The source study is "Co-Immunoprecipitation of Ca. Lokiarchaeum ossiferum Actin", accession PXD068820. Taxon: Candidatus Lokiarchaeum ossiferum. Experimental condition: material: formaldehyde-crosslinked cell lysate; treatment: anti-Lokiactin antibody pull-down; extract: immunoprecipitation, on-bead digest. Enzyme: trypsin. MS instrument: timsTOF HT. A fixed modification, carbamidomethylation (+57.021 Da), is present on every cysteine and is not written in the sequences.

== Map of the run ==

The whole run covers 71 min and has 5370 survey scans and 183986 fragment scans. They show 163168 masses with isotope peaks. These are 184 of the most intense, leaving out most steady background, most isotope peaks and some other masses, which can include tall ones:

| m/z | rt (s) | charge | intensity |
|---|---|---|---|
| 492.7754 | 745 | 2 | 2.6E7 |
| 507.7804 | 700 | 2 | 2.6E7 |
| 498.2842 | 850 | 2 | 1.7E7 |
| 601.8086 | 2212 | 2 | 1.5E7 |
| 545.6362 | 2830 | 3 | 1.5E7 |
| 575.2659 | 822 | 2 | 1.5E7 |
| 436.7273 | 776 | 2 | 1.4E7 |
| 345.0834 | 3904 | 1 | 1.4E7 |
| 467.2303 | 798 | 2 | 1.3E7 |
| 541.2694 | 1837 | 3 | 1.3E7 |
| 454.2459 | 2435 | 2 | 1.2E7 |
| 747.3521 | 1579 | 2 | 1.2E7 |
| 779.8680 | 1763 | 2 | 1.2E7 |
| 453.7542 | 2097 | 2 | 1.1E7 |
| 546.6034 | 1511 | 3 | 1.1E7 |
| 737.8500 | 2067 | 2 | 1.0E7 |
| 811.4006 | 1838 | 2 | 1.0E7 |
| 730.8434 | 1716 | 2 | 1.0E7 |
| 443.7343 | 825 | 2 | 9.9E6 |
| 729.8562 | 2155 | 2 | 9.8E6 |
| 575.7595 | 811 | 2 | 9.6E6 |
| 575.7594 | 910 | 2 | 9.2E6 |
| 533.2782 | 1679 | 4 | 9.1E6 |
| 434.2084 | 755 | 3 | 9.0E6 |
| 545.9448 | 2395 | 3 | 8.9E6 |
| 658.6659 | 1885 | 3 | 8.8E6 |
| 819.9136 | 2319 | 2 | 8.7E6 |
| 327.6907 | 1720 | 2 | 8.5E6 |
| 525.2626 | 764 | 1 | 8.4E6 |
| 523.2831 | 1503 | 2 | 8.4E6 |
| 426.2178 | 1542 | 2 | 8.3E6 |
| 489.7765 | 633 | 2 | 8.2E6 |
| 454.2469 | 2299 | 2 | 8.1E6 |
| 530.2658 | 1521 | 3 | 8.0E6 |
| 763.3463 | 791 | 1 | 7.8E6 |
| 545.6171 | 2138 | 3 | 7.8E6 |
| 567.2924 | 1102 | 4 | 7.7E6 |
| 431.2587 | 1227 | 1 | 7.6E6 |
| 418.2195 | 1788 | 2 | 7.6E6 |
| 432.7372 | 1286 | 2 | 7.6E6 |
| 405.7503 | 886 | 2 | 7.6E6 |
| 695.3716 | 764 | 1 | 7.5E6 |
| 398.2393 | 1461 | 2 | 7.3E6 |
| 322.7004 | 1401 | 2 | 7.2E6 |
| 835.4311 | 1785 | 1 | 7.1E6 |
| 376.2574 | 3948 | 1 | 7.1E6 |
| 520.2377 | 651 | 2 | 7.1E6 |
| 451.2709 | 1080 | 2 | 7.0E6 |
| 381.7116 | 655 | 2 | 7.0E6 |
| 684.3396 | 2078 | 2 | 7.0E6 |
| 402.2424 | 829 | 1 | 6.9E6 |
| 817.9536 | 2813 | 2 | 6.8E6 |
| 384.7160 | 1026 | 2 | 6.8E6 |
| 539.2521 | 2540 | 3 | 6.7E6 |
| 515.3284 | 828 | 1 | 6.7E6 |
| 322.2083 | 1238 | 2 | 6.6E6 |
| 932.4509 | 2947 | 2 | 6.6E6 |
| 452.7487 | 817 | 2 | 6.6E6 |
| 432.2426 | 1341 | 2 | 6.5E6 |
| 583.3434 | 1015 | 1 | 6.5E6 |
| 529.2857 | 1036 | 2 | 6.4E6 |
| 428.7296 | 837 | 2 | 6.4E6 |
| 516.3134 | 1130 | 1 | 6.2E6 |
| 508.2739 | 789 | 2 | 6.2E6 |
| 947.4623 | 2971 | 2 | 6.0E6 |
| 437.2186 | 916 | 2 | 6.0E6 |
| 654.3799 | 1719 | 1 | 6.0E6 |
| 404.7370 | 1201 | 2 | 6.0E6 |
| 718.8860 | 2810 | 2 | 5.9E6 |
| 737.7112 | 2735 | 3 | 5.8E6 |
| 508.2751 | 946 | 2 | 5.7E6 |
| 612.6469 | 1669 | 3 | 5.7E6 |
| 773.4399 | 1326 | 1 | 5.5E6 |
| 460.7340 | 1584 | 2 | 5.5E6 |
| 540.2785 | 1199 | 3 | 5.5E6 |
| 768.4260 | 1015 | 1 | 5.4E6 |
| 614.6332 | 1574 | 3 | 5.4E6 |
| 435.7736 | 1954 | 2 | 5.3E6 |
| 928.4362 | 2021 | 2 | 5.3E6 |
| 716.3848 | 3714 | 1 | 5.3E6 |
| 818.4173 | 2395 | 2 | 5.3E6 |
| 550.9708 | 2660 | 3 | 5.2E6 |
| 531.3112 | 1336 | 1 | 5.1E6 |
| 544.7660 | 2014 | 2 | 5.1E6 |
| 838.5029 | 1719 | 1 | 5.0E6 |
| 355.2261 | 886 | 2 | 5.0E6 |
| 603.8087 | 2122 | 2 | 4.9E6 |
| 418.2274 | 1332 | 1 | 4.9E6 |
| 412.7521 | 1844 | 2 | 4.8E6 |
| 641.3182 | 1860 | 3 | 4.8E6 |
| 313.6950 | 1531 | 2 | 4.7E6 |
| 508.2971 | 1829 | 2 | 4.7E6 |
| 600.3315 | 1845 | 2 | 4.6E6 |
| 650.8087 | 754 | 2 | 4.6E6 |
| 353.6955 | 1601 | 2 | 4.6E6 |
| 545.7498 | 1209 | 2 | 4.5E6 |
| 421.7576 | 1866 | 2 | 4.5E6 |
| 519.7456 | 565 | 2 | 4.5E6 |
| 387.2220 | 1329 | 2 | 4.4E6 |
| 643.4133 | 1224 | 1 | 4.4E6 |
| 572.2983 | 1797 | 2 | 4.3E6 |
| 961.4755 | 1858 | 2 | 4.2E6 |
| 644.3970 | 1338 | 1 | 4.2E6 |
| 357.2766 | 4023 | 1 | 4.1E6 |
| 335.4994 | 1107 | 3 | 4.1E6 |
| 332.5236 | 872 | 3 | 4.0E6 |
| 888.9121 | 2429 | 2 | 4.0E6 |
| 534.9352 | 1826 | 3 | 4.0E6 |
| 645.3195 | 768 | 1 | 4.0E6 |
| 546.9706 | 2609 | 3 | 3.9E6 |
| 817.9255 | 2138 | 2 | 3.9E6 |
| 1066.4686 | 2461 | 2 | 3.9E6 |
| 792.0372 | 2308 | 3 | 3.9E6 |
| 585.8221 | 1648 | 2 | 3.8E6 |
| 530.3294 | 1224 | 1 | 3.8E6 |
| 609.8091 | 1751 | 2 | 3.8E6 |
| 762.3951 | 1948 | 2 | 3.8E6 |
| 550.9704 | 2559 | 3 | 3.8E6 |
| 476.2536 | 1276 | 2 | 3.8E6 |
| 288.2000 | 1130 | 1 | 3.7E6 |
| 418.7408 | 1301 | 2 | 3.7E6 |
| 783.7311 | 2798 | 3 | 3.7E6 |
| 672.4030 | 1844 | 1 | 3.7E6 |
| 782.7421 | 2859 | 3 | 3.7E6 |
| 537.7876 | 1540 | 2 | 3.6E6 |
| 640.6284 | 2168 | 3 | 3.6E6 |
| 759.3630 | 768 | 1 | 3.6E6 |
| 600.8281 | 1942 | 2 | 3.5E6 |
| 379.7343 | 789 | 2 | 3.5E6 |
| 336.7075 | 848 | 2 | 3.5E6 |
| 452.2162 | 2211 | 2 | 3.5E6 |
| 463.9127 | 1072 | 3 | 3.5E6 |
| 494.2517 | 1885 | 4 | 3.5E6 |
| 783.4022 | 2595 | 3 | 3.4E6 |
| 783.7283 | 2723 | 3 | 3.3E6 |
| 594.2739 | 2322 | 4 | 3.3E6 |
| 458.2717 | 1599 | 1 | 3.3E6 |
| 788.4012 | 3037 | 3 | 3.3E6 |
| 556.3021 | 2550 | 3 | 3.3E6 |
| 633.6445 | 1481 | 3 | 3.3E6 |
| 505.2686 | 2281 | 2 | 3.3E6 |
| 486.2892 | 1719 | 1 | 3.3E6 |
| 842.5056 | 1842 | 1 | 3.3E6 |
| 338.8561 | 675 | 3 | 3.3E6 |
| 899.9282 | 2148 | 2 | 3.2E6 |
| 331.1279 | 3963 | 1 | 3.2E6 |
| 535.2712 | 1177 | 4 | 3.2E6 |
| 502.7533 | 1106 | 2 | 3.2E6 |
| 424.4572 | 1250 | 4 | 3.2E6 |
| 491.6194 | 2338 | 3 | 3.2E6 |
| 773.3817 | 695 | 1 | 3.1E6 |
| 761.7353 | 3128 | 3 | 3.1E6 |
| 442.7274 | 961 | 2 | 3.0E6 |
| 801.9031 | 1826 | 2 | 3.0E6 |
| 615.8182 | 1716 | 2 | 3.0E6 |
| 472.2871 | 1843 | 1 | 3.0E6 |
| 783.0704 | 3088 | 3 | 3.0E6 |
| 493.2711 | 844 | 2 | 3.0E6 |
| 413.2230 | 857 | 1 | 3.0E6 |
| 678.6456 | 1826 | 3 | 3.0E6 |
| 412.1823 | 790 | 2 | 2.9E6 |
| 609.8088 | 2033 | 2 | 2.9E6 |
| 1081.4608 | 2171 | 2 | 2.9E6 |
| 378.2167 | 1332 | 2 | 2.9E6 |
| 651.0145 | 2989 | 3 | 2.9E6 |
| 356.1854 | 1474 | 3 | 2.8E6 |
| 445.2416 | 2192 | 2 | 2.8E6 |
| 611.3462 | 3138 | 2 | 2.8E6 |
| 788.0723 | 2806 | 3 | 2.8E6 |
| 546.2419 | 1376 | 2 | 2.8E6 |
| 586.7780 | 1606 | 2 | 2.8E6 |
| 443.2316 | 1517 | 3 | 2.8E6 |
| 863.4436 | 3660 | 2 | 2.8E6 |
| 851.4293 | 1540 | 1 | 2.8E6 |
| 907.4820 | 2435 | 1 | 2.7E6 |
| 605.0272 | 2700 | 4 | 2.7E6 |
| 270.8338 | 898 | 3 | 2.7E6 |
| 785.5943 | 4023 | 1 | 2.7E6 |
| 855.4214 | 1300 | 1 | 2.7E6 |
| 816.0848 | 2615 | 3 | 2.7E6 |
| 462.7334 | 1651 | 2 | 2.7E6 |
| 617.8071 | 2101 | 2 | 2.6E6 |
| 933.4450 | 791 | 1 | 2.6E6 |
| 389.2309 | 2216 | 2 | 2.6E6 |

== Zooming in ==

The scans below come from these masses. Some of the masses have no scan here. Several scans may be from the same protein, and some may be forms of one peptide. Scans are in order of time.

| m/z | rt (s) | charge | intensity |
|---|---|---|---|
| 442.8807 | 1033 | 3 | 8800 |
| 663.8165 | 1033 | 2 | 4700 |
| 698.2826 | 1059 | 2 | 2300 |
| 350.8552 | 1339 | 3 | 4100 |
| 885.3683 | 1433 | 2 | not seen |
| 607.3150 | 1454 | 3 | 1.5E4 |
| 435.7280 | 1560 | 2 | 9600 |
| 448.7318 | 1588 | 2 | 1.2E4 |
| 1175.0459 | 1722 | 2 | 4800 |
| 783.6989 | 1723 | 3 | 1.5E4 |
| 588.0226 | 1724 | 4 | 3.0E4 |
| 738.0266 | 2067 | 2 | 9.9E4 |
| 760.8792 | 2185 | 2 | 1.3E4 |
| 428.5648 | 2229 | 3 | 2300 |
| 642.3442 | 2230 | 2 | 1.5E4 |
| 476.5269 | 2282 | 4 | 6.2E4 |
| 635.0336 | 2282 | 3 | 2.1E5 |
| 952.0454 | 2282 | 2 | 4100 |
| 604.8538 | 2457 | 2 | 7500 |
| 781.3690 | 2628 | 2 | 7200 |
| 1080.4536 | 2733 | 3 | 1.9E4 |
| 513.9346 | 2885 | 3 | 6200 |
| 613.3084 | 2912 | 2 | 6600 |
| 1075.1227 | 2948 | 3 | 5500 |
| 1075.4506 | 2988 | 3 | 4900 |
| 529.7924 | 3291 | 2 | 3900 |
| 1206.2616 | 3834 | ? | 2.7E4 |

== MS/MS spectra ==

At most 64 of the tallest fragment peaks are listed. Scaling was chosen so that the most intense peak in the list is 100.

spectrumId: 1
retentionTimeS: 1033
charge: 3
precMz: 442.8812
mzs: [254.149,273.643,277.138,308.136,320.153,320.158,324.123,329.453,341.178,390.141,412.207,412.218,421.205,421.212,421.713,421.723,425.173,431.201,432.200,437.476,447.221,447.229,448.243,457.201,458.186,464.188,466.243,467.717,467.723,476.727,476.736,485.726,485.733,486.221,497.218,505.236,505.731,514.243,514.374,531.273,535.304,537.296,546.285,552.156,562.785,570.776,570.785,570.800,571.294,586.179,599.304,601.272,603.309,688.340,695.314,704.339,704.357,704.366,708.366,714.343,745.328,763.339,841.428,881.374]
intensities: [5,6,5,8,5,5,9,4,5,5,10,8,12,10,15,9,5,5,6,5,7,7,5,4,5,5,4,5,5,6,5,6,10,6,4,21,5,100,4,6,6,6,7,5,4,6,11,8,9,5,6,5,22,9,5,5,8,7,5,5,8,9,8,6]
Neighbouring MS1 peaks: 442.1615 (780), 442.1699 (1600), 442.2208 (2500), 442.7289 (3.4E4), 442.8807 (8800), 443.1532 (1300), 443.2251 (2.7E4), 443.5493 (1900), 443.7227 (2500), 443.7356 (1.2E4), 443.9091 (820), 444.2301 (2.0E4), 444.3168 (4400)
Peak annotations:
- 447.221: y4
- 546.285: y5
- 603.309: y6
- 704.357: y7
- 421.212: y8++
- 485.733: y9++
- 514.243: y10++
- 570.785: y11++
- 599.304: y12++
- 486.221: b5
- 412.207: y8-H2O++
- 476.727: y9-H2O++
- 505.236: y10-H2O++
- 505.731: y10-NH3++
- 763.339: b8-H2O
Peptide call: EGIGEHTGVQGDK
Confidence: 99%
Other contenders: none
Protein: Dihydromethanophenazine:CoB--CoM heterodisulfide reductase subunit D (NEF87_004857, A0ABY6HYH4)

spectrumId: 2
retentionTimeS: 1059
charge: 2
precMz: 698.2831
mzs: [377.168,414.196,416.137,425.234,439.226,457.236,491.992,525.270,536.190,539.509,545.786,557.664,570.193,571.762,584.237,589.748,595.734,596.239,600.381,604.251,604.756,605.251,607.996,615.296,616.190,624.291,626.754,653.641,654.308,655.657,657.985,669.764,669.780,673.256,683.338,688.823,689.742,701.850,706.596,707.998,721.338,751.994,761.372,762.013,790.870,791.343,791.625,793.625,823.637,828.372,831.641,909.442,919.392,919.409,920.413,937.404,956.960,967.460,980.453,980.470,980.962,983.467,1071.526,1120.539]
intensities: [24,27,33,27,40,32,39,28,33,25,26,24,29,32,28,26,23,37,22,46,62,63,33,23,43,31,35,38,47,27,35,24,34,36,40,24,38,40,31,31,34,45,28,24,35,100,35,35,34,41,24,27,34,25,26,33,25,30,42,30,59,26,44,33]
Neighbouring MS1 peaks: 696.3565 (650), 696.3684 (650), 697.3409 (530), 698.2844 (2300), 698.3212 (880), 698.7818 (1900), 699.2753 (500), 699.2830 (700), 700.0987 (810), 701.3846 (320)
Peak annotations:
- 791.343: y6
- 919.409: y7
- 604.251: y10++
- 669.764: y11++
- 595.734: y10-NH3++
- 604.756: y10++ 13C
- 920.413: y7 13C
Peptide call: GMCGAQCENNVR
Confidence: 65%
Other contenders: none
Protein: Dihydromethanophenazine:CoB--CoM heterodisulfide reductase subunit D (NEF87_004857, A0ABY6HYH4), if the peptide is right

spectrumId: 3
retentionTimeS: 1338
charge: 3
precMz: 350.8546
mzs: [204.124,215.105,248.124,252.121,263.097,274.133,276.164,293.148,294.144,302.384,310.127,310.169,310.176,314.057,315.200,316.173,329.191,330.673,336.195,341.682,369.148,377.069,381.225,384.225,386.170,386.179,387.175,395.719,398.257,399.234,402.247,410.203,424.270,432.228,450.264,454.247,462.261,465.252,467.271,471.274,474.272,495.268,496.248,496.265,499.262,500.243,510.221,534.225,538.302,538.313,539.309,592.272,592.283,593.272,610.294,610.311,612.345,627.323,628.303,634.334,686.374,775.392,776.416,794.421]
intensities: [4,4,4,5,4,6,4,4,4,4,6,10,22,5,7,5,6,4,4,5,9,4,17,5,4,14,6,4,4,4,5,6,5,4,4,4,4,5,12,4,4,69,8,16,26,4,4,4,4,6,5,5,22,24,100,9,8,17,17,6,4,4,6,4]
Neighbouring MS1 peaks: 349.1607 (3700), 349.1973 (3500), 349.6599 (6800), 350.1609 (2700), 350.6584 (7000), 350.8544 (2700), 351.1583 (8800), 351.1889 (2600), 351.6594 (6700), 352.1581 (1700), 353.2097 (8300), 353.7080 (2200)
Peak annotations:
- 310.176: y2
- 399.234: b3
- 628.303: b5
- 293.148: y2-NH3
- 395.719: y6-H2O++
- 381.225: b3-H2O
- 495.268: b4-H2O
- 496.248: b4-NH3
- 610.294: b5-H2O
- 386.179: int. RND
- 499.262: int. LRND
Peptide call: ELRNDIYK
Confidence: 80%
Other contenders: none
Protein: Dihydromethanophenazine:CoB--CoM heterodisulfide reductase subunit D (NEF87_004857, A0ABY6HYH4), if the peptide is right

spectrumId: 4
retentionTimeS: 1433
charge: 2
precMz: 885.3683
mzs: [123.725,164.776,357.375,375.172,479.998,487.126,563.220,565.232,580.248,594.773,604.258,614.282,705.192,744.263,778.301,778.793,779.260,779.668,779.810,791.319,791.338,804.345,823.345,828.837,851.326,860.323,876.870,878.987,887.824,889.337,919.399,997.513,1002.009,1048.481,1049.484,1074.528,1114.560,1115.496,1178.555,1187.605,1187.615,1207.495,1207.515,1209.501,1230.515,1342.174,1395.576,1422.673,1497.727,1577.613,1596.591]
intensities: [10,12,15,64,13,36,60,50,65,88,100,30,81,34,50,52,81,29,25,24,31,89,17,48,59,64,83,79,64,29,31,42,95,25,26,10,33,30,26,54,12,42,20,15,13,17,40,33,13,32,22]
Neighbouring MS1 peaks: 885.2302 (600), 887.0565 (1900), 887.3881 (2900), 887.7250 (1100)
Peak annotations:
- 791.338: y6
- 919.399: y7
- 1207.495: y10
- 604.258: y10++
- 1395.576: y12
- 778.301: y13++
- 828.837: y14++
- 375.172: b3
- 851.326: b8
- 614.282: y5-NH3
- 1577.613: b14-H2O
- 876.870: precursor-NH3++
Peptide call: ITCGMCGAQCENNVR
Confidence: 70%
Other contenders: none
Protein: Dihydromethanophenazine:CoB--CoM heterodisulfide reductase subunit D (NEF87_004857, A0ABY6HYH4), if the peptide is right

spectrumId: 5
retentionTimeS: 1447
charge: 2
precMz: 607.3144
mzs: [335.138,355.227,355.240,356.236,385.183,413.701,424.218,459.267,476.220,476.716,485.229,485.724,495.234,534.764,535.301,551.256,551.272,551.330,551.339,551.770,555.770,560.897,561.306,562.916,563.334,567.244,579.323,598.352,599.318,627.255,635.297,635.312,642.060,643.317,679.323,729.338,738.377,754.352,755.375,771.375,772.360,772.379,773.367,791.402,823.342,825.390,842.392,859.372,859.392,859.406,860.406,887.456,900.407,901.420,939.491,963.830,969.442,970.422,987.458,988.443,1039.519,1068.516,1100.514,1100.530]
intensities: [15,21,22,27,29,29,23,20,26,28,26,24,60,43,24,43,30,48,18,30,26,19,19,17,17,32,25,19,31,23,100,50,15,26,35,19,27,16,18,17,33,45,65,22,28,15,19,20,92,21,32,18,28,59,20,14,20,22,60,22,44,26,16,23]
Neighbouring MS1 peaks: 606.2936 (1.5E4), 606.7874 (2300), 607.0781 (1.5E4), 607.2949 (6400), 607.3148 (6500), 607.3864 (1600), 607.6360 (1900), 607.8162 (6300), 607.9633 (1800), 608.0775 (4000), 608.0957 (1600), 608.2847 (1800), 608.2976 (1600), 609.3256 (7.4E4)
Peak annotations:
- 635.297: y5
- 772.360: y6
- 859.392: y7
- 987.458: y8
- 1100.530: y9
- 579.323: b5
- 791.402: b7
- 754.352: y6-H2O
- 969.442: y8-H2O
- 970.422: y8-NH3
- 485.229: y8-H2O++
- 561.306: b5-H2O
- 551.330: a5
Peptide call: IIQSHPDFEK
Confidence: 95%
Other contenders: none
Protein: Glycosyl hydrolase family 4 C-terminal domain-containing protein (NEF87_004463, A0ABY6HXC5)

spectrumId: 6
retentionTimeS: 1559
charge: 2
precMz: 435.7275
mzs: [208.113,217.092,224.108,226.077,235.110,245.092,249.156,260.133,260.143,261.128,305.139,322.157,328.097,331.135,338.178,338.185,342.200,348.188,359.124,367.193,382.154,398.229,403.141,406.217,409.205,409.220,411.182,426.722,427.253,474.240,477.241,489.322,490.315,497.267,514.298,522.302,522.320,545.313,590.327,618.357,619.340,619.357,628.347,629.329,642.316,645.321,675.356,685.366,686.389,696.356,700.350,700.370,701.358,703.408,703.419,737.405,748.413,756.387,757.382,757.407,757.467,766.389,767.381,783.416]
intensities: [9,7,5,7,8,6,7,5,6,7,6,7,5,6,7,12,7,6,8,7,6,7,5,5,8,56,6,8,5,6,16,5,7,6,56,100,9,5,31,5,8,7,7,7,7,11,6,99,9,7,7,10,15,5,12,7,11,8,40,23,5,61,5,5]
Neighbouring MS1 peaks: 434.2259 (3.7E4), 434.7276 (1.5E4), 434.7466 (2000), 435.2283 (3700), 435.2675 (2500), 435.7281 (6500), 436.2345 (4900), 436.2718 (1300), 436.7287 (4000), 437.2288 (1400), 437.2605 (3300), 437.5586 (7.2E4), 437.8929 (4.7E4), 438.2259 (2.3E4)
Peak annotations:
- 338.185: y2
- 409.220: y3
- 522.302: y4
- 685.366: y5
- 331.135: b3-H2O
- 426.722: precursor-H2O++
Peptide call: NAYIAYR
Confidence: 95%
Other contenders: none
Protein: Helicase ATP-binding domain-containing protein (NEF87_001046, A0ABY6HQD2)

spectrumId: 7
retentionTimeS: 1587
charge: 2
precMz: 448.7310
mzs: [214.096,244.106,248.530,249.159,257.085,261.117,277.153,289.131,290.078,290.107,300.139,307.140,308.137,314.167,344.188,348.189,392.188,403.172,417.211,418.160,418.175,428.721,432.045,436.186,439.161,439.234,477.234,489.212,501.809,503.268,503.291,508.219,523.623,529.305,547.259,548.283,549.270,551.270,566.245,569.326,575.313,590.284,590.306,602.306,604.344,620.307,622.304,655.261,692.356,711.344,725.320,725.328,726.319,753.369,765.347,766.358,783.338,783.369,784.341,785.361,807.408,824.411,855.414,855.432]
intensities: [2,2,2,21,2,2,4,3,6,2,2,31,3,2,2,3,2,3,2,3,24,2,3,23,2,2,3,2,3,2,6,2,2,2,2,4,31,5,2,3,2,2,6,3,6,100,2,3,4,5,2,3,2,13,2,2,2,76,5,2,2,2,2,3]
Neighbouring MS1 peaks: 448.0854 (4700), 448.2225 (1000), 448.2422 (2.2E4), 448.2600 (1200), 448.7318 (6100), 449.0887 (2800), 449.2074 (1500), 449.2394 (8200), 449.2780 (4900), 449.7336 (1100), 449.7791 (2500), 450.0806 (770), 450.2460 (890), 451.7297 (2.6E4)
Peak annotations:
- 307.140: y2
- 436.186: y3
- 549.270: y4
- 620.307: y5
- 783.369: y6
- 392.188: y6++
- 277.153: b2
- 348.189: b3
- 289.131: y2-H2O
- 418.175: y3-H2O
- 765.347: y6-H2O
- 249.159: a2
- 290.078: int. EC
- 477.234: int. YAIE
Peptide call: IYAIECK
Confidence: 99%
Other contenders: none
Protein: Helicase ATP-binding domain-containing protein (NEF87_001046, A0ABY6HQD2)

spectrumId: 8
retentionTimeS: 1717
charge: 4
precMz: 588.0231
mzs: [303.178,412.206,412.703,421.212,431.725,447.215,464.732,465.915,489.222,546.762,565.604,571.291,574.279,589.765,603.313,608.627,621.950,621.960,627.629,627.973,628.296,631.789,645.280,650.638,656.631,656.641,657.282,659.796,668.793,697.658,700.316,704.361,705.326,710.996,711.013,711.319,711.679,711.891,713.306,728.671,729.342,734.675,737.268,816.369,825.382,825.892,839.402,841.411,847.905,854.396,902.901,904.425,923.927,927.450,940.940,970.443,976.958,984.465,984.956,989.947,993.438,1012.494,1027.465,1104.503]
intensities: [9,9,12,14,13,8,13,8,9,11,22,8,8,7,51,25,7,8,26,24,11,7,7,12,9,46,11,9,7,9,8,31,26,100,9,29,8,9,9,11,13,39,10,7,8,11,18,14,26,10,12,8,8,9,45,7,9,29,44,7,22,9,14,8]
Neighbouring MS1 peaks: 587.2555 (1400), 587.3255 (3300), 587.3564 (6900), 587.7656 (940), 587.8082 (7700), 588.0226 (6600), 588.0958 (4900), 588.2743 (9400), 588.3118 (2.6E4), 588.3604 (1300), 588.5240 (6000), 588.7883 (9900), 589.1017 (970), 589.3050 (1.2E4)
Compared with scan 1, this peptide measures about 1022.44 Da heavier. The peaks in common include scan 1's y4, y6, y7 and y8++.
Peak annotations:
- 447.215: y4
- 603.313: y6
- 704.361: y7
- 841.411: y8
- 421.212: y8++
- 970.443: y9
- 1027.465: y10
- 847.905: y16++
- 565.604: y16+++
- 608.627: y17+++
- 940.940: y18++
- 627.629: y18+++
- 984.465: y19++
- 656.641: y19+++
- 710.996: y20+++
- 734.675: y21+++
- 412.206: y8-H2O++
- 412.703: y8-NH3++
- 839.402: y16-NH3++
Peptide call: FAYSGEPDREGIGEHTGVQGDK
Confidence: 99%
Other contenders: none
Protein: Dihydromethanophenazine:CoB--CoM heterodisulfide reductase subunit D (NEF87_004857, A0ABY6HYH4)

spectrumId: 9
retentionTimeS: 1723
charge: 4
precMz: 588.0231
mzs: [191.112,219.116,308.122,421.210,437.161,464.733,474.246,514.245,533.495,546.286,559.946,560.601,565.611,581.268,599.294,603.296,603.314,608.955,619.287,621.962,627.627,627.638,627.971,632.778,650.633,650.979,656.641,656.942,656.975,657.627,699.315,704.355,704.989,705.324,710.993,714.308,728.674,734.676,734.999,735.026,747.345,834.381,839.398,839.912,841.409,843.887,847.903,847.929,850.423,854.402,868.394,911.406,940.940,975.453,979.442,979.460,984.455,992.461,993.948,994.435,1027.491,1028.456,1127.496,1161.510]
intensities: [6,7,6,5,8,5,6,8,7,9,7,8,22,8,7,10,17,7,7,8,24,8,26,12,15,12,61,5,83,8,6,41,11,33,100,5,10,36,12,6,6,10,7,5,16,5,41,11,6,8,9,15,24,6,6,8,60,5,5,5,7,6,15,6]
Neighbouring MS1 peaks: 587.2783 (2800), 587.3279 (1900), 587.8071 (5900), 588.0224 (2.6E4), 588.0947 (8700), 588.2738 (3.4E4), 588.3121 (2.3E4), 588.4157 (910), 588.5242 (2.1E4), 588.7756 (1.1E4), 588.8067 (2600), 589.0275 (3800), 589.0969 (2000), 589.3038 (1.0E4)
The same precursor as scan 8 and at about the same time. Recurring here: that scan's y16++, y16+++, y18++, y18+++, y19++, y19+++, y20+++ and y21+++.
Peak annotations:
- 546.286: y5
- 603.314: y6
- 704.355: y7
- 841.409: y8
- 421.210: y8++
- 1027.491: y10
- 514.245: y10++
- 599.294: y12++
- 847.903: y16++
- 565.611: y16+++
- 940.940: y18++
- 627.627: y18+++
- 984.455: y19++
- 656.641: y19+++
- 710.993: y20+++
- 533.495: y20++++
- 734.676: y21+++
- 219.116: b2
- 734.999: b21+++
- 839.398: y16-NH3++
- 975.453: y19-H2O++
- 308.122: int. YSG
- 656.975: y19+++ 13C
Peptide call: FAYSGEPDREGIGEHTGVQGDK
Confidence: 99%
Other contenders: none
Protein: Dihydromethanophenazine:CoB--CoM heterodisulfide reductase subunit D (NEF87_004857, A0ABY6HYH4)

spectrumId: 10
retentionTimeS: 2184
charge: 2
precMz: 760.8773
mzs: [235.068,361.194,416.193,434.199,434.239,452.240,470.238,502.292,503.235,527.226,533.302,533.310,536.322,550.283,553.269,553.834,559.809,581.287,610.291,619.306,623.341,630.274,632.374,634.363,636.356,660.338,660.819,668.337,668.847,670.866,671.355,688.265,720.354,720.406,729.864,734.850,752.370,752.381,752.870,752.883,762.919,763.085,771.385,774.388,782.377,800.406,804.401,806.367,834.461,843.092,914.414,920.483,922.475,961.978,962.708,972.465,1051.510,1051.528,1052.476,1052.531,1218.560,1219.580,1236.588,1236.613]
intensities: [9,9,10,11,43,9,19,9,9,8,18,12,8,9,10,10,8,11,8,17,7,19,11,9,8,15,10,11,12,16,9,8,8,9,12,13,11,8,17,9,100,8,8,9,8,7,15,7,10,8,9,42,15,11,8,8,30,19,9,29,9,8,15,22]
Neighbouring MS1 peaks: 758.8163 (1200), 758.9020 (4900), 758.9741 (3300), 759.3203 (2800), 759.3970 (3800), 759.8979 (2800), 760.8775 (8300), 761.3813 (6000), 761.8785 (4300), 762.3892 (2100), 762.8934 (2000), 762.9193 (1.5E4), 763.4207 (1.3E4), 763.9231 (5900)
Peak annotations:
- 434.239: y3
- 533.310: y4
- 632.374: y5
- 920.483: y8
- 1051.528: y9
- 1236.613: y11
- 668.337: y12++
- 470.238: b5
- 452.240: y8-NH3++
- 581.287: y10-H2O++
- 1219.580: y11-NH3
- 610.291: y11-NH3++
- 752.370: precursor-NH3++
- 752.870: precursor-NH3++ 13C
Peptide call: GQVGQMSNSVVWTK
Confidence: 99%
Other contenders: none
Protein: Helicase ATP-binding domain-containing protein (NEF87_001046, A0ABY6HQD2)

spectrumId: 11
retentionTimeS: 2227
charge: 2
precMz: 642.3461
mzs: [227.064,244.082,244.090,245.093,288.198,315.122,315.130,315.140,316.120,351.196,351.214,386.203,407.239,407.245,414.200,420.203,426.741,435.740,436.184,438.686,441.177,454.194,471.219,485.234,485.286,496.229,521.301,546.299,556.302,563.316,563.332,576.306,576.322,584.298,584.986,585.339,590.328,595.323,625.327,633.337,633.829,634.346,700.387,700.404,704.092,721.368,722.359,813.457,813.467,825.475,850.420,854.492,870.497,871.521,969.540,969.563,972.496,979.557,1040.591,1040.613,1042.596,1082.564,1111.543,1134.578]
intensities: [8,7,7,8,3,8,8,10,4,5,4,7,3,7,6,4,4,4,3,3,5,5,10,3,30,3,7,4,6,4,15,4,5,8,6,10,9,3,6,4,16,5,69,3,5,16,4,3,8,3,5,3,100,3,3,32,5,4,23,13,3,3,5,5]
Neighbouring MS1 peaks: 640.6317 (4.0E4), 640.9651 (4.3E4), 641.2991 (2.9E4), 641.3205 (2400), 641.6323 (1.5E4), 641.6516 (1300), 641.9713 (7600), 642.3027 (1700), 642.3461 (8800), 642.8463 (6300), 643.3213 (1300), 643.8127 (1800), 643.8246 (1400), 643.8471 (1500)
Peak annotations:
- 288.198: y2
- 563.332: y4
- 700.387: y5
- 813.467: y6
- 407.239: y6++
- 870.497: y7
- 969.563: y8
- 485.286: y8++
- 1040.591: y9
- 244.090: b2
- 315.130: b3
- 414.200: b4
- 471.219: b5
- 584.298: b6
- 721.368: b7
- 546.299: y4-NH3
- 576.322: y10-NH3++
- 227.064: b2-NH3
- 454.194: b5-NH3
- 386.203: a4
- 633.337: precursor-H2O++
- 633.829: precursor-NH3++
Peptide call: DQAVGIHQFIR
Confidence: 99%
Other contenders: none
Protein: Helicase ATP-binding domain-containing protein (NEF87_001046, A0ABY6HQD2)

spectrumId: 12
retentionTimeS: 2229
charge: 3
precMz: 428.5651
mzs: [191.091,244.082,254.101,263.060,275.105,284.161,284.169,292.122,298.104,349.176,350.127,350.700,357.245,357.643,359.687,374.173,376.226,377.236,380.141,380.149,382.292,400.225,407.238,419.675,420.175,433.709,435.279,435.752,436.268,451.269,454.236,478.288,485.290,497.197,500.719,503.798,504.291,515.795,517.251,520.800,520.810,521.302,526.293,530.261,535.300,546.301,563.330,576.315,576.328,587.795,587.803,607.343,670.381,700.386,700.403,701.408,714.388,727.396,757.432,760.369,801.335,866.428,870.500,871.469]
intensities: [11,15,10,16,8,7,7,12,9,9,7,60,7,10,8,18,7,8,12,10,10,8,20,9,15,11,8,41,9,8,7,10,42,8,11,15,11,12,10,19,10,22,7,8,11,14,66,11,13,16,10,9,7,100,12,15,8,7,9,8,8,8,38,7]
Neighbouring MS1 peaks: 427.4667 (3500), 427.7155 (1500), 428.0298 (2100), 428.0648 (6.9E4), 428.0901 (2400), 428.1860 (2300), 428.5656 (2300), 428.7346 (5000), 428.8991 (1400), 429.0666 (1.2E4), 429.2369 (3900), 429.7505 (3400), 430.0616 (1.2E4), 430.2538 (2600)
Same neutral mass as scan 11, at another charge and at about the same time. Recurring here: scan 11's y4, y5, y6++, y7 and y8++.
Peak annotations:
- 435.279: y3
- 563.330: y4
- 700.386: y5
- 350.700: y5++
- 407.238: y6++
- 870.500: y7
- 435.752: y7++
- 485.290: y8++
- 520.800: y9++
- 546.301: y4-NH3
- 576.315: y10-NH3++
- 298.104: b3-NH3
- 521.302: y9++ 13C
Peptide call: DQAVGIHQFIR
Confidence: 99%
Other contenders: none
Protein: Helicase ATP-binding domain-containing protein (NEF87_001046, A0ABY6HQD2)

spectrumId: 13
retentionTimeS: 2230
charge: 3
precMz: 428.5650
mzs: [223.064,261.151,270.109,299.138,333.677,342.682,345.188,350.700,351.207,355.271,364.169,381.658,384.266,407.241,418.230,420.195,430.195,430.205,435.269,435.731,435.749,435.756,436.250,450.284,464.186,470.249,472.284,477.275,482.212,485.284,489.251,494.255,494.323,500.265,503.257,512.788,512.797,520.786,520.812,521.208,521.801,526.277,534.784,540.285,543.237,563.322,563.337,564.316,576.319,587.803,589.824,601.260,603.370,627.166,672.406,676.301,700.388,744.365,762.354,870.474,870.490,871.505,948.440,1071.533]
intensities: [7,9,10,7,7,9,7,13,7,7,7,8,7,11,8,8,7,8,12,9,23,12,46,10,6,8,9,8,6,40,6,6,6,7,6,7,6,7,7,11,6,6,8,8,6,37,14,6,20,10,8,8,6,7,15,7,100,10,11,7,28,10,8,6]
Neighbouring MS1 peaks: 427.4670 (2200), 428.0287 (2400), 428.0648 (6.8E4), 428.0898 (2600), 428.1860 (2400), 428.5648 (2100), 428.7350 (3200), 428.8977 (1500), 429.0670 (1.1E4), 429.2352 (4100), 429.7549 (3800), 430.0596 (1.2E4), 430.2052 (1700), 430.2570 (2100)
The same precursor as scan 12 and at about the same time. Recurring here: that scan's y4, y5, y5++, y6++, y7, y7++, y8++ and y9++.
Peak annotations:
- 435.269: y3
- 563.337: y4
- 700.388: y5
- 350.700: y5++
- 407.241: y6++
- 870.490: y7
- 435.749: y7++
- 485.284: y8++
- 520.812: y9++
- 576.319: y10-NH3++
- 526.277: int. IHQF
Peptide call: DQAVGIHQFIR
Confidence: 99%
Other contenders: none
Protein: Helicase ATP-binding domain-containing protein (NEF87_001046, A0ABY6HQD2)

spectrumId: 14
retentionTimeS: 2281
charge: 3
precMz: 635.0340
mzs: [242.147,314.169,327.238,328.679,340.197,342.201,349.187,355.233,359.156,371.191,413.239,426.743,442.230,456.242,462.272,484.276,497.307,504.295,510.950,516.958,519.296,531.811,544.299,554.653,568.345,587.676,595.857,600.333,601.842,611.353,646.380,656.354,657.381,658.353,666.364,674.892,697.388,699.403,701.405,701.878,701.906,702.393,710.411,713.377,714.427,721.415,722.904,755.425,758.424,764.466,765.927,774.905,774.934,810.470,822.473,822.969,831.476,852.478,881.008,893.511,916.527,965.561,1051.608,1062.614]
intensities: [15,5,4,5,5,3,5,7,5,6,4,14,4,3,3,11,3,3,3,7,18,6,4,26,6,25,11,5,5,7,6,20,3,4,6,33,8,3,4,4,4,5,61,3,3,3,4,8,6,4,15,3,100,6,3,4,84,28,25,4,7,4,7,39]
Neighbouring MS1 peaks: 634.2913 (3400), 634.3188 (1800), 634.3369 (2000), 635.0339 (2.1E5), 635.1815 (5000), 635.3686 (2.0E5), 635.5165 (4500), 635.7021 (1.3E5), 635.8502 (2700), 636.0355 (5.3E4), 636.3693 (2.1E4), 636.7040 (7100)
Peak annotations:
- 349.187: y3
- 462.272: y4
- 519.296: y5
- 656.354: y6
- 328.679: y6++
- 755.425: y7
- 852.478: y8
- 426.743: y8++
- 965.561: y9
- 1062.614: y10
- 531.811: y10++
- 595.857: y11++
- 646.380: y12++
- 674.892: y13++
- 710.411: y14++
- 774.934: y15++
- 831.476: y16++
- 554.653: y16+++
- 881.008: y17++
- 587.676: y17+++
- 916.527: y18++
- 611.353: y18+++
- 242.147: b3
- 355.233: b4
- 484.276: b5
- 713.377: b8
- 1051.608: b11
- 721.415: b15++
- 701.405: y14-H2O++
- 701.906: y14-NH3++
- 765.927: y15-H2O++
- 822.473: y16-H2O++
- 822.969: y16-NH3++
- 327.238: a4
- 314.169: int. IEA
- 342.201: int. VIE
- 359.156: int. EAGT
- 371.191: int. IEAG
- 413.239: int. AVIE
- 504.295: int. PVHGI
Peptide call: AAVIEAGTKPLPVHGIMAK
Confidence: 99%
Other contenders: none
Protein: Dihydromethanophenazine:CoB--CoM heterodisulfide reductase subunit D (NEF87_004857, A0ABY6HYH4)

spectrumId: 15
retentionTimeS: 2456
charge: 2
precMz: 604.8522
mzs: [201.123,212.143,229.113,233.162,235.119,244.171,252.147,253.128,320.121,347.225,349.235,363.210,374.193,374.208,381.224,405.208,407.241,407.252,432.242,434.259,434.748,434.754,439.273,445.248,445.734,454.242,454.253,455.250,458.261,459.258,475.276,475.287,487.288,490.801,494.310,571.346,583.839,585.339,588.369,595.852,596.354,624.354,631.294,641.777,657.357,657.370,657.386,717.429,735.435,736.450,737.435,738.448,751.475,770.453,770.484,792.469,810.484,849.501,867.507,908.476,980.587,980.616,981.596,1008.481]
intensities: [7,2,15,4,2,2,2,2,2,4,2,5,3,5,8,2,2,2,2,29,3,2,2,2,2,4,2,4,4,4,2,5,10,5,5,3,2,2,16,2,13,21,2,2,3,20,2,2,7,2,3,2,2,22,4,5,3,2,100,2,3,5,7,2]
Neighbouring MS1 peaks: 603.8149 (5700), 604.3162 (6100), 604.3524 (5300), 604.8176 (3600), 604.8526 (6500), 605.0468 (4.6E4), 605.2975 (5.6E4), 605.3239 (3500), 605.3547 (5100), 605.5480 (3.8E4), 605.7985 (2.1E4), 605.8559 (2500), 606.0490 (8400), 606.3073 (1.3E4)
Peak annotations:
- 381.224: y3
- 494.310: y4
- 657.370: y5
- 770.453: y6
- 867.507: y7
- 434.259: y7++
- 980.587: y8
- 490.801: y8++
- 363.210: y3-H2O
- 810.484: b7-H2O
- 201.123: a2
- 595.852: precursor-H2O++
- 235.119: int. HP
- 374.208: int. PLY
- 487.288: int. IPLY
- 624.354: int. PLYIH
Peptide call: EVIPLYIHPK
Confidence: 99%
Other contenders: none
Protein: Helicase ATP-binding domain-containing protein (NEF87_001046, A0ABY6HQD2)

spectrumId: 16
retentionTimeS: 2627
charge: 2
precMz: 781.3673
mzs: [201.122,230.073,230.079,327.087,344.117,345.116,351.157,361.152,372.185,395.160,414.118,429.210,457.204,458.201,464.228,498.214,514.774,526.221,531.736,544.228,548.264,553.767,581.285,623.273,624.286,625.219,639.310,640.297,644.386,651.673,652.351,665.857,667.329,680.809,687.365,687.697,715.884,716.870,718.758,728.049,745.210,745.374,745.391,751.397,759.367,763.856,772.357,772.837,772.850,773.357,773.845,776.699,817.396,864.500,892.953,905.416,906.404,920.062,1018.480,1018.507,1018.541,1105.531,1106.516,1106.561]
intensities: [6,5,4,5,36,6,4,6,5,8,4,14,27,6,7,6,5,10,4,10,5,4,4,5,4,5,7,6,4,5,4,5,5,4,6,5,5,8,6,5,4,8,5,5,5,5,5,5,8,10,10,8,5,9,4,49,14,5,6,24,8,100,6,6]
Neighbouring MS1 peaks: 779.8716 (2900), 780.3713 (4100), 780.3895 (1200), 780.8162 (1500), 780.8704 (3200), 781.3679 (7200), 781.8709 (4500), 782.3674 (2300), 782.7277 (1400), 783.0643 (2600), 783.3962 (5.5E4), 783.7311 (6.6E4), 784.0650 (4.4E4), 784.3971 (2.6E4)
Peak annotations:
- 745.391: y6
- 905.416: y7
- 1018.507: y8
- 1105.531: y9
- 230.079: b2
- 344.117: b3
- 457.204: b4
- 544.228: b5
- 526.221: b5-H2O
- 639.310: b6-H2O
- 640.297: b6-NH3
- 429.210: a4
- 772.357: precursor-H2O++
- 772.850: precursor-NH3++
- 201.122: int. IS
- 361.152: int. SLC
- 773.357: precursor-NH3++ 13C
Peptide call: DNNISLCNDLIDR
Confidence: 99%
Other contenders: none
Protein: Helicase ATP-binding domain-containing protein (NEF87_001046, A0ABY6HQD2)

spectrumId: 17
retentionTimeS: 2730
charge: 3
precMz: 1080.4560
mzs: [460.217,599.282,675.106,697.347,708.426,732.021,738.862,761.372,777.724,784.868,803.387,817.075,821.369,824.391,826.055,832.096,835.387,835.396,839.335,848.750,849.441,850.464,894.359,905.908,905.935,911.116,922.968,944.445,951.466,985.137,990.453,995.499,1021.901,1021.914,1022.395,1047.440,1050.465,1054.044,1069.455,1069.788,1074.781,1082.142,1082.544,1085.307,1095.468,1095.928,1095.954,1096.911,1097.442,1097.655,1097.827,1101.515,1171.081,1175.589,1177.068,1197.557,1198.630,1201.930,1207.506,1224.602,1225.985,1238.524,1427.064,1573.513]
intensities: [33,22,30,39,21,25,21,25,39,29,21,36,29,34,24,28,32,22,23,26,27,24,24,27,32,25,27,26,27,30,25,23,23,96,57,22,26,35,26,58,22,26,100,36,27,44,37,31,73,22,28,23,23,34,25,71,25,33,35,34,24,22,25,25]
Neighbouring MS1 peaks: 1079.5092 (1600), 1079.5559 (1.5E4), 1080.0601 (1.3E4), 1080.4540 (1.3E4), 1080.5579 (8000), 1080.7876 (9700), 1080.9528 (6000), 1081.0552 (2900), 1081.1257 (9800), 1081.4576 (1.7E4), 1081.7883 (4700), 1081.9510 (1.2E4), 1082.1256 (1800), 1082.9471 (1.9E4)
Peak annotations:
- 990.453: y8
- 1207.506: y10
- 1021.901: y17++
- 1050.465: b10
- 1197.557: b11
- 599.282: b11++
- 905.908: b16-H2O++
- 1074.781: precursor-NH3+++
Peptide call: EHGQEIADVAFPCITCGM[Oxidation]CGAQCENNVR
Confidence: 60%
Other contenders: none
Protein: Dihydromethanophenazine:CoB--CoM heterodisulfide reductase subunit D (NEF87_004857, A0ABY6HYH4), if the peptide is right

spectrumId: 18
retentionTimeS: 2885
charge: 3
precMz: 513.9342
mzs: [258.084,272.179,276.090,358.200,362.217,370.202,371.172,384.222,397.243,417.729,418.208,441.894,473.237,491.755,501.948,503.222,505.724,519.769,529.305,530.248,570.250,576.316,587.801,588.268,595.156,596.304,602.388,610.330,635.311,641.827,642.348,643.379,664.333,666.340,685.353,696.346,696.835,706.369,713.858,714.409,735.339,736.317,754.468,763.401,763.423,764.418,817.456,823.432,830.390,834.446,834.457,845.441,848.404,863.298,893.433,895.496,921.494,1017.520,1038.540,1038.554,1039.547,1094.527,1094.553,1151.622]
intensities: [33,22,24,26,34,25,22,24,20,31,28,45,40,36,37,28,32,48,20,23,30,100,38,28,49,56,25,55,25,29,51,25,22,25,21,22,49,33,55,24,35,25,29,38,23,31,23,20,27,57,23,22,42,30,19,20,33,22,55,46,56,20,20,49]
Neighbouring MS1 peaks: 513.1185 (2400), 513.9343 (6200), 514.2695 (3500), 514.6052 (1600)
Peak annotations:
- 529.305: y4
- 763.401: y6
- 834.446: y7
- 417.729: y7++
- 1038.540: y9
- 519.769: y9++
- 1151.622: y10
- 576.316: y10++
- 641.827: y11++
- 685.353: y12++
- 713.858: y13++
- 706.369: b7
- 371.172: b4-H2O
- 1039.547: y9 13C
Peptide call: LGSMLGFASFRPEK
Confidence: 99%
Other contenders: none
Protein: Helicase ATP-binding domain-containing protein (NEF87_001046, A0ABY6HQD2)

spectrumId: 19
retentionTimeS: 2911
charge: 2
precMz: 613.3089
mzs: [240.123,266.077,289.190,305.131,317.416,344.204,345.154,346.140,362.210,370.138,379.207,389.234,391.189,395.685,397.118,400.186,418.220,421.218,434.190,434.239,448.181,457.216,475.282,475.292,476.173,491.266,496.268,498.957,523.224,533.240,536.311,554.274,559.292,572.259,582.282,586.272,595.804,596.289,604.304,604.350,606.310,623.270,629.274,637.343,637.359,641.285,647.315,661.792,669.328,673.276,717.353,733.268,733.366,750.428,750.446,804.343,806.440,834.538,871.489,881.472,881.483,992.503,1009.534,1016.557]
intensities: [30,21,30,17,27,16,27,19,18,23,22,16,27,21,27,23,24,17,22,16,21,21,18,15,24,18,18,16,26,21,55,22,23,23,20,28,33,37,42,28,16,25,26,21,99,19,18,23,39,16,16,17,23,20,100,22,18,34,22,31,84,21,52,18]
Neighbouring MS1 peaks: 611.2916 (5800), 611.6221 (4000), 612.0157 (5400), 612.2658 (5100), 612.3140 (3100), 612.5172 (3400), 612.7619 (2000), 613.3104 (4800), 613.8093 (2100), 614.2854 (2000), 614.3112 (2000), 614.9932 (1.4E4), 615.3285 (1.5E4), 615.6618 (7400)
Peak annotations:
- 389.234: y3
- 536.311: y4
- 637.359: y5
- 750.446: y6
- 881.483: y7
- 1009.534: y8
- 476.173: b4
- 992.503: y8-NH3
- 496.268: y8-H2O++
- 673.276: b6-NH3
- 604.304: precursor-H2O++
- 362.210: int. ITF
- 475.292: int. ITFL
Peptide call: DTQMITFLEK
Confidence: 99%
Other contenders: none
Protein: ArnR1-like winged helix-turn-helix domain-containing protein (NEF87_004033, A0ABY6HWL5)

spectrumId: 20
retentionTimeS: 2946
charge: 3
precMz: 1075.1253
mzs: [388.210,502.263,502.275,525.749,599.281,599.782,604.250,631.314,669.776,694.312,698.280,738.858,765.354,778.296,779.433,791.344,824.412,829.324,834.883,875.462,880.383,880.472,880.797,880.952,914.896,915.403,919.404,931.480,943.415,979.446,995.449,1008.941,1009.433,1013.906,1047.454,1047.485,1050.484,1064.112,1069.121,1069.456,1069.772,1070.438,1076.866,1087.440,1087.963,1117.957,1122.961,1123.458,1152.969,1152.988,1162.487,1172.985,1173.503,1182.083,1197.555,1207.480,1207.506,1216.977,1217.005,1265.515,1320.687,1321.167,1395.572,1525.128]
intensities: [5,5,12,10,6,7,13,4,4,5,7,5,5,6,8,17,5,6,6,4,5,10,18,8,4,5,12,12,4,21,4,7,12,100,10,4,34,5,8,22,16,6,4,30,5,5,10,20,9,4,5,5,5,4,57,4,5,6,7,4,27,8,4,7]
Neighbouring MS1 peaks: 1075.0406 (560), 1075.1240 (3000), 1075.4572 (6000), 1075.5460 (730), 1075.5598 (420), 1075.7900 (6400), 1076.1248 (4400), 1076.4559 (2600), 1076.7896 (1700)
Peak annotations:
- 502.275: y4
- 631.314: y5
- 791.344: y6
- 919.404: y7
- 1047.454: y9
- 1207.506: y10
- 604.250: y10++
- 669.776: y11++
- 1395.572: y12
- 698.280: y12++
- 778.296: y13++
- 1013.906: y17++
- 1087.440: y18++
- 1122.961: y19++
- 1265.515: y22++
- 694.312: b6
- 765.354: b7
- 880.383: b8
- 979.446: b9
- 1050.484: b10
- 525.749: b10++
- 1197.555: b11
- 599.281: b11++
- 834.883: b15++
- 914.896: b16++
- 943.415: b17++
- 1008.941: b18++
- 1152.988: b21++
- 1217.005: b22++
- 1525.128: b27++
- 1069.121: precursor-H2O+++
- 1069.456: precursor-NH3+++
- 599.782: b11++ 13C
- 915.403: b16++ 13C
- 1123.458: y19++ 13C
Peptide call: EHGQEIADVAFPCITCGMCGAQCENNVR
Confidence: 99%
Other contenders: none
Protein: Dihydromethanophenazine:CoB--CoM heterodisulfide reductase subunit D (NEF87_004857, A0ABY6HYH4)

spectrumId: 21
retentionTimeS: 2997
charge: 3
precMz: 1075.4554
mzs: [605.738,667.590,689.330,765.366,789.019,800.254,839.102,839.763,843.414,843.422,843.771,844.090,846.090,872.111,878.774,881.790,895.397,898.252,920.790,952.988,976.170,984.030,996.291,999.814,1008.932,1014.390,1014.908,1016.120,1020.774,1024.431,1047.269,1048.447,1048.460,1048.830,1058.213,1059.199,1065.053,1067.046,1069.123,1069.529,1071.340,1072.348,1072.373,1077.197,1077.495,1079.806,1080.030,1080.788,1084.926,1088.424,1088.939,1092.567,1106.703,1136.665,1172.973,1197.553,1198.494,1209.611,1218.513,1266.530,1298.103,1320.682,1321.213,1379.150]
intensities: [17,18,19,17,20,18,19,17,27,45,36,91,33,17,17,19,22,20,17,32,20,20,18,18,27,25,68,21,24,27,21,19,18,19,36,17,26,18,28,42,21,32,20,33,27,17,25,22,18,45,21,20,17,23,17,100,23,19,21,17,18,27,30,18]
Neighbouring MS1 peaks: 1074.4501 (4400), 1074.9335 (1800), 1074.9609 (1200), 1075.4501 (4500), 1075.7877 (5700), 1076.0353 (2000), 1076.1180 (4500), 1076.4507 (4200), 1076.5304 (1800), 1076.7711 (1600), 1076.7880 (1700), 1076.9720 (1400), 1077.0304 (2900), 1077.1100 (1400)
Peak annotations: no ion series assigned
Peptide call: no reliable match

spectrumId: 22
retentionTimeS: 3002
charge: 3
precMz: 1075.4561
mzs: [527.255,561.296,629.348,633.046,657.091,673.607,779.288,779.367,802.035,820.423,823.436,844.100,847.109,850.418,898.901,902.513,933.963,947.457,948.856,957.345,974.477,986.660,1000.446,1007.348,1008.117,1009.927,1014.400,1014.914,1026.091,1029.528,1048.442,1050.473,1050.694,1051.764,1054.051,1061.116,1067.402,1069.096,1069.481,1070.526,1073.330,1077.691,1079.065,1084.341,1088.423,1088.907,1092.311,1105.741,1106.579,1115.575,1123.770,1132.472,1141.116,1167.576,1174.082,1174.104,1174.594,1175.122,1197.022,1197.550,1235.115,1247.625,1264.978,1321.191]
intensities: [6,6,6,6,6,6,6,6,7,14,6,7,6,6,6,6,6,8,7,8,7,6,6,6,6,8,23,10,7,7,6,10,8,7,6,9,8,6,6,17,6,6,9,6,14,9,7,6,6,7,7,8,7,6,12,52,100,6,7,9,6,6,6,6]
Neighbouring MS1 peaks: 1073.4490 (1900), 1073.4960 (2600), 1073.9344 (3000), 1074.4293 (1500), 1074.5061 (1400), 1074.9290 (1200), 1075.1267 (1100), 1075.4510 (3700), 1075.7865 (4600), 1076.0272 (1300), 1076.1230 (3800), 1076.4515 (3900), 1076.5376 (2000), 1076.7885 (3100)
Peak annotations:
- 1048.442: y9
- 1014.400: y17++
- 1050.473: b10
- 1197.550: b11
- 957.345: y16-NH3++
Peptide call: EHGQEIADVAFPCITCGMCGAQCEN[Deamidated]NVR
Confidence: 15%
Other contenders: EHGQEIADVAFPCITCGMCGAQCENN[Deamidated]VR 15%; EHGQEIADVAFPCITCGMCGAQ[Deamidated]CENNVR 5%
Same sequence; the site is what is uncertain.
Protein: Dihydromethanophenazine:CoB--CoM heterodisulfide reductase subunit D (NEF87_004857, A0ABY6HYH4), if the peptide is right

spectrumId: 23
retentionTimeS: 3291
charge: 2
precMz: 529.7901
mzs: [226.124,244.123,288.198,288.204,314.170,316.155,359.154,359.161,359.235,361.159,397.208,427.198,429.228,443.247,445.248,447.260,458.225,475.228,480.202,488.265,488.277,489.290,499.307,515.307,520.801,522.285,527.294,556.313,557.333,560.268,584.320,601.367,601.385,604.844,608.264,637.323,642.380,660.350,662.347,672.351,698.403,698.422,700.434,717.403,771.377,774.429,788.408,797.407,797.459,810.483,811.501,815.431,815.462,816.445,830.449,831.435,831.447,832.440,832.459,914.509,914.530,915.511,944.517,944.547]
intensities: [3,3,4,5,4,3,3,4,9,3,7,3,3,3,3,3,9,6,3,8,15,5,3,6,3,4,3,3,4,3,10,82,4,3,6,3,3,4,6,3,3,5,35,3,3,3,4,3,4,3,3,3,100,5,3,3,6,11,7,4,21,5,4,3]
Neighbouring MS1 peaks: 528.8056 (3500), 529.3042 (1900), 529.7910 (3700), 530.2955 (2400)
Peak annotations:
- 288.204: y2
- 359.235: y3
- 488.277: y4
- 601.367: y5
- 700.434: y6
- 815.462: y7
- 914.530: y8
- 359.154: b3
- 458.225: b4
- 771.377: b7
- 797.459: y7-H2O
- 314.170: int. VDV
Peptide call: [Carbamyl]-TVDVIEALR
Confidence: 80%
Other contenders: none
Protein: Dihydromethanophenazine:CoB--CoM heterodisulfide reductase subunit D (NEF87_004857, A0ABY6HYH4), if the peptide is right

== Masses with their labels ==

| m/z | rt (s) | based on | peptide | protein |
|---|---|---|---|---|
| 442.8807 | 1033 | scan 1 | EGIGEHTGVQGDK | Dihydromethanophenazine:CoB--CoM heterodisulfide reductase subunit D (A0ABY6HYH4) |
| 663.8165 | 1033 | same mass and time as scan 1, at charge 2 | EGIGEHTGVQGDK | Dihydromethanophenazine:CoB--CoM heterodisulfide reductase subunit D (A0ABY6HYH4) |
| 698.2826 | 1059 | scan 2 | GMCGAQCENNVR (uncertain) | Dihydromethanophenazine:CoB--CoM heterodisulfide reductase subunit D (A0ABY6HYH4), if the peptide is right |
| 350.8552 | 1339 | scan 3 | ELRNDIYK (uncertain) | Dihydromethanophenazine:CoB--CoM heterodisulfide reductase subunit D (A0ABY6HYH4), if the peptide is right |
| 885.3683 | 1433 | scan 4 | ITCGMCGAQCENNVR (uncertain) | Dihydromethanophenazine:CoB--CoM heterodisulfide reductase subunit D (A0ABY6HYH4), if the peptide is right |
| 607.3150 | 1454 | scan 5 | IIQSHPDFEK | Glycosyl hydrolase family 4 C-terminal domain-containing protein (A0ABY6HXC5) |
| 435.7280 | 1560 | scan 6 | NAYIAYR | Helicase ATP-binding domain-containing protein (A0ABY6HQD2) |
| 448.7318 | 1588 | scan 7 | IYAIECK | Helicase ATP-binding domain-containing protein (A0ABY6HQD2) |
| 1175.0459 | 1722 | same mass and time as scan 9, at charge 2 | FAYSGEPDREGIGEHTGVQGDK | Dihydromethanophenazine:CoB--CoM heterodisulfide reductase subunit D (A0ABY6HYH4) |
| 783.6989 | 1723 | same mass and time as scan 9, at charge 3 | FAYSGEPDREGIGEHTGVQGDK | Dihydromethanophenazine:CoB--CoM heterodisulfide reductase subunit D (A0ABY6HYH4) |
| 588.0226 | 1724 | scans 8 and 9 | FAYSGEPDREGIGEHTGVQGDK | Dihydromethanophenazine:CoB--CoM heterodisulfide reductase subunit D (A0ABY6HYH4) |
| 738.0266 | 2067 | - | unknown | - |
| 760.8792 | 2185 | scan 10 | GQVGQMSNSVVWTK | Helicase ATP-binding domain-containing protein (A0ABY6HQD2) |
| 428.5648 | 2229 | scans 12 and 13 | DQAVGIHQFIR | Helicase ATP-binding domain-containing protein (A0ABY6HQD2) |
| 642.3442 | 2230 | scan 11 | DQAVGIHQFIR | Helicase ATP-binding domain-containing protein (A0ABY6HQD2) |
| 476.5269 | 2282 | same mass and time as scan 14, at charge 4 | AAVIEAGTKPLPVHGIMAK | Dihydromethanophenazine:CoB--CoM heterodisulfide reductase subunit D (A0ABY6HYH4) |
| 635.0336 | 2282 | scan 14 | AAVIEAGTKPLPVHGIMAK | Dihydromethanophenazine:CoB--CoM heterodisulfide reductase subunit D (A0ABY6HYH4) |
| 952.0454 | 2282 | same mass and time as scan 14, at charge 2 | AAVIEAGTKPLPVHGIMAK | Dihydromethanophenazine:CoB--CoM heterodisulfide reductase subunit D (A0ABY6HYH4) |
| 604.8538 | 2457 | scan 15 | EVIPLYIHPK | Helicase ATP-binding domain-containing protein (A0ABY6HQD2) |
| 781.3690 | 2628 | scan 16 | DNNISLCNDLIDR | Helicase ATP-binding domain-containing protein (A0ABY6HQD2) |
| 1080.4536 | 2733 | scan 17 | EHGQEIADVAFPCITCGM[Oxidation]CGAQCENNVR (uncertain) | Dihydromethanophenazine:CoB--CoM heterodisulfide reductase subunit D (A0ABY6HYH4), if the peptide is right |
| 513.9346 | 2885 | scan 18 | LGSMLGFASFRPEK | Helicase ATP-binding domain-containing protein (A0ABY6HQD2) |
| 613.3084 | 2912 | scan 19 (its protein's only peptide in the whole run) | DTQMITFLEK | ArnR1-like winged helix-turn-helix domain-containing protein (A0ABY6HWL5) (rests on one peptide) |
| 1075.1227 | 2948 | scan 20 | EHGQEIADVAFPCITCGMCGAQCENNVR | Dihydromethanophenazine:CoB--CoM heterodisulfide reductase subunit D (A0ABY6HYH4) |
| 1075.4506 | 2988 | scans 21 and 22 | EHGQEIADVAFPCITCGMCGAQCEN[Deamidated]NVR (only a guess) | Dihydromethanophenazine:CoB--CoM heterodisulfide reductase subunit D (A0ABY6HYH4), if the peptide is right |
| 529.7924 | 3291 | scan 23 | [Carbamyl]-TVDVIEALR (uncertain) | Dihydromethanophenazine:CoB--CoM heterodisulfide reductase subunit D (A0ABY6HYH4), if the peptide is right |
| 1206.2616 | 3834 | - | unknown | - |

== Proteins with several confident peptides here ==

- Scans 1, 8, 9, 14 and 20: 4 peptides of Dihydromethanophenazine:CoB--CoM heterodisulfide reductase subunit D (NEF87_004857, A0ABY6HYH4). These scans cover residues 22-43, 85-112 and 122-140 of its 469 residues. Scans 2, 3, 4, 17, 22 and 23 may belong here too.
- Scans 6, 7, 10, 11, 12, 13, 15, 16 and 18: 7 peptides of Helicase ATP-binding domain-containing protein (NEF87_001046, A0ABY6HQD2). These scans cover residues 574-593, 656-666, 701-714, 731-737, 750-763 and 770-779 of its 849 residues.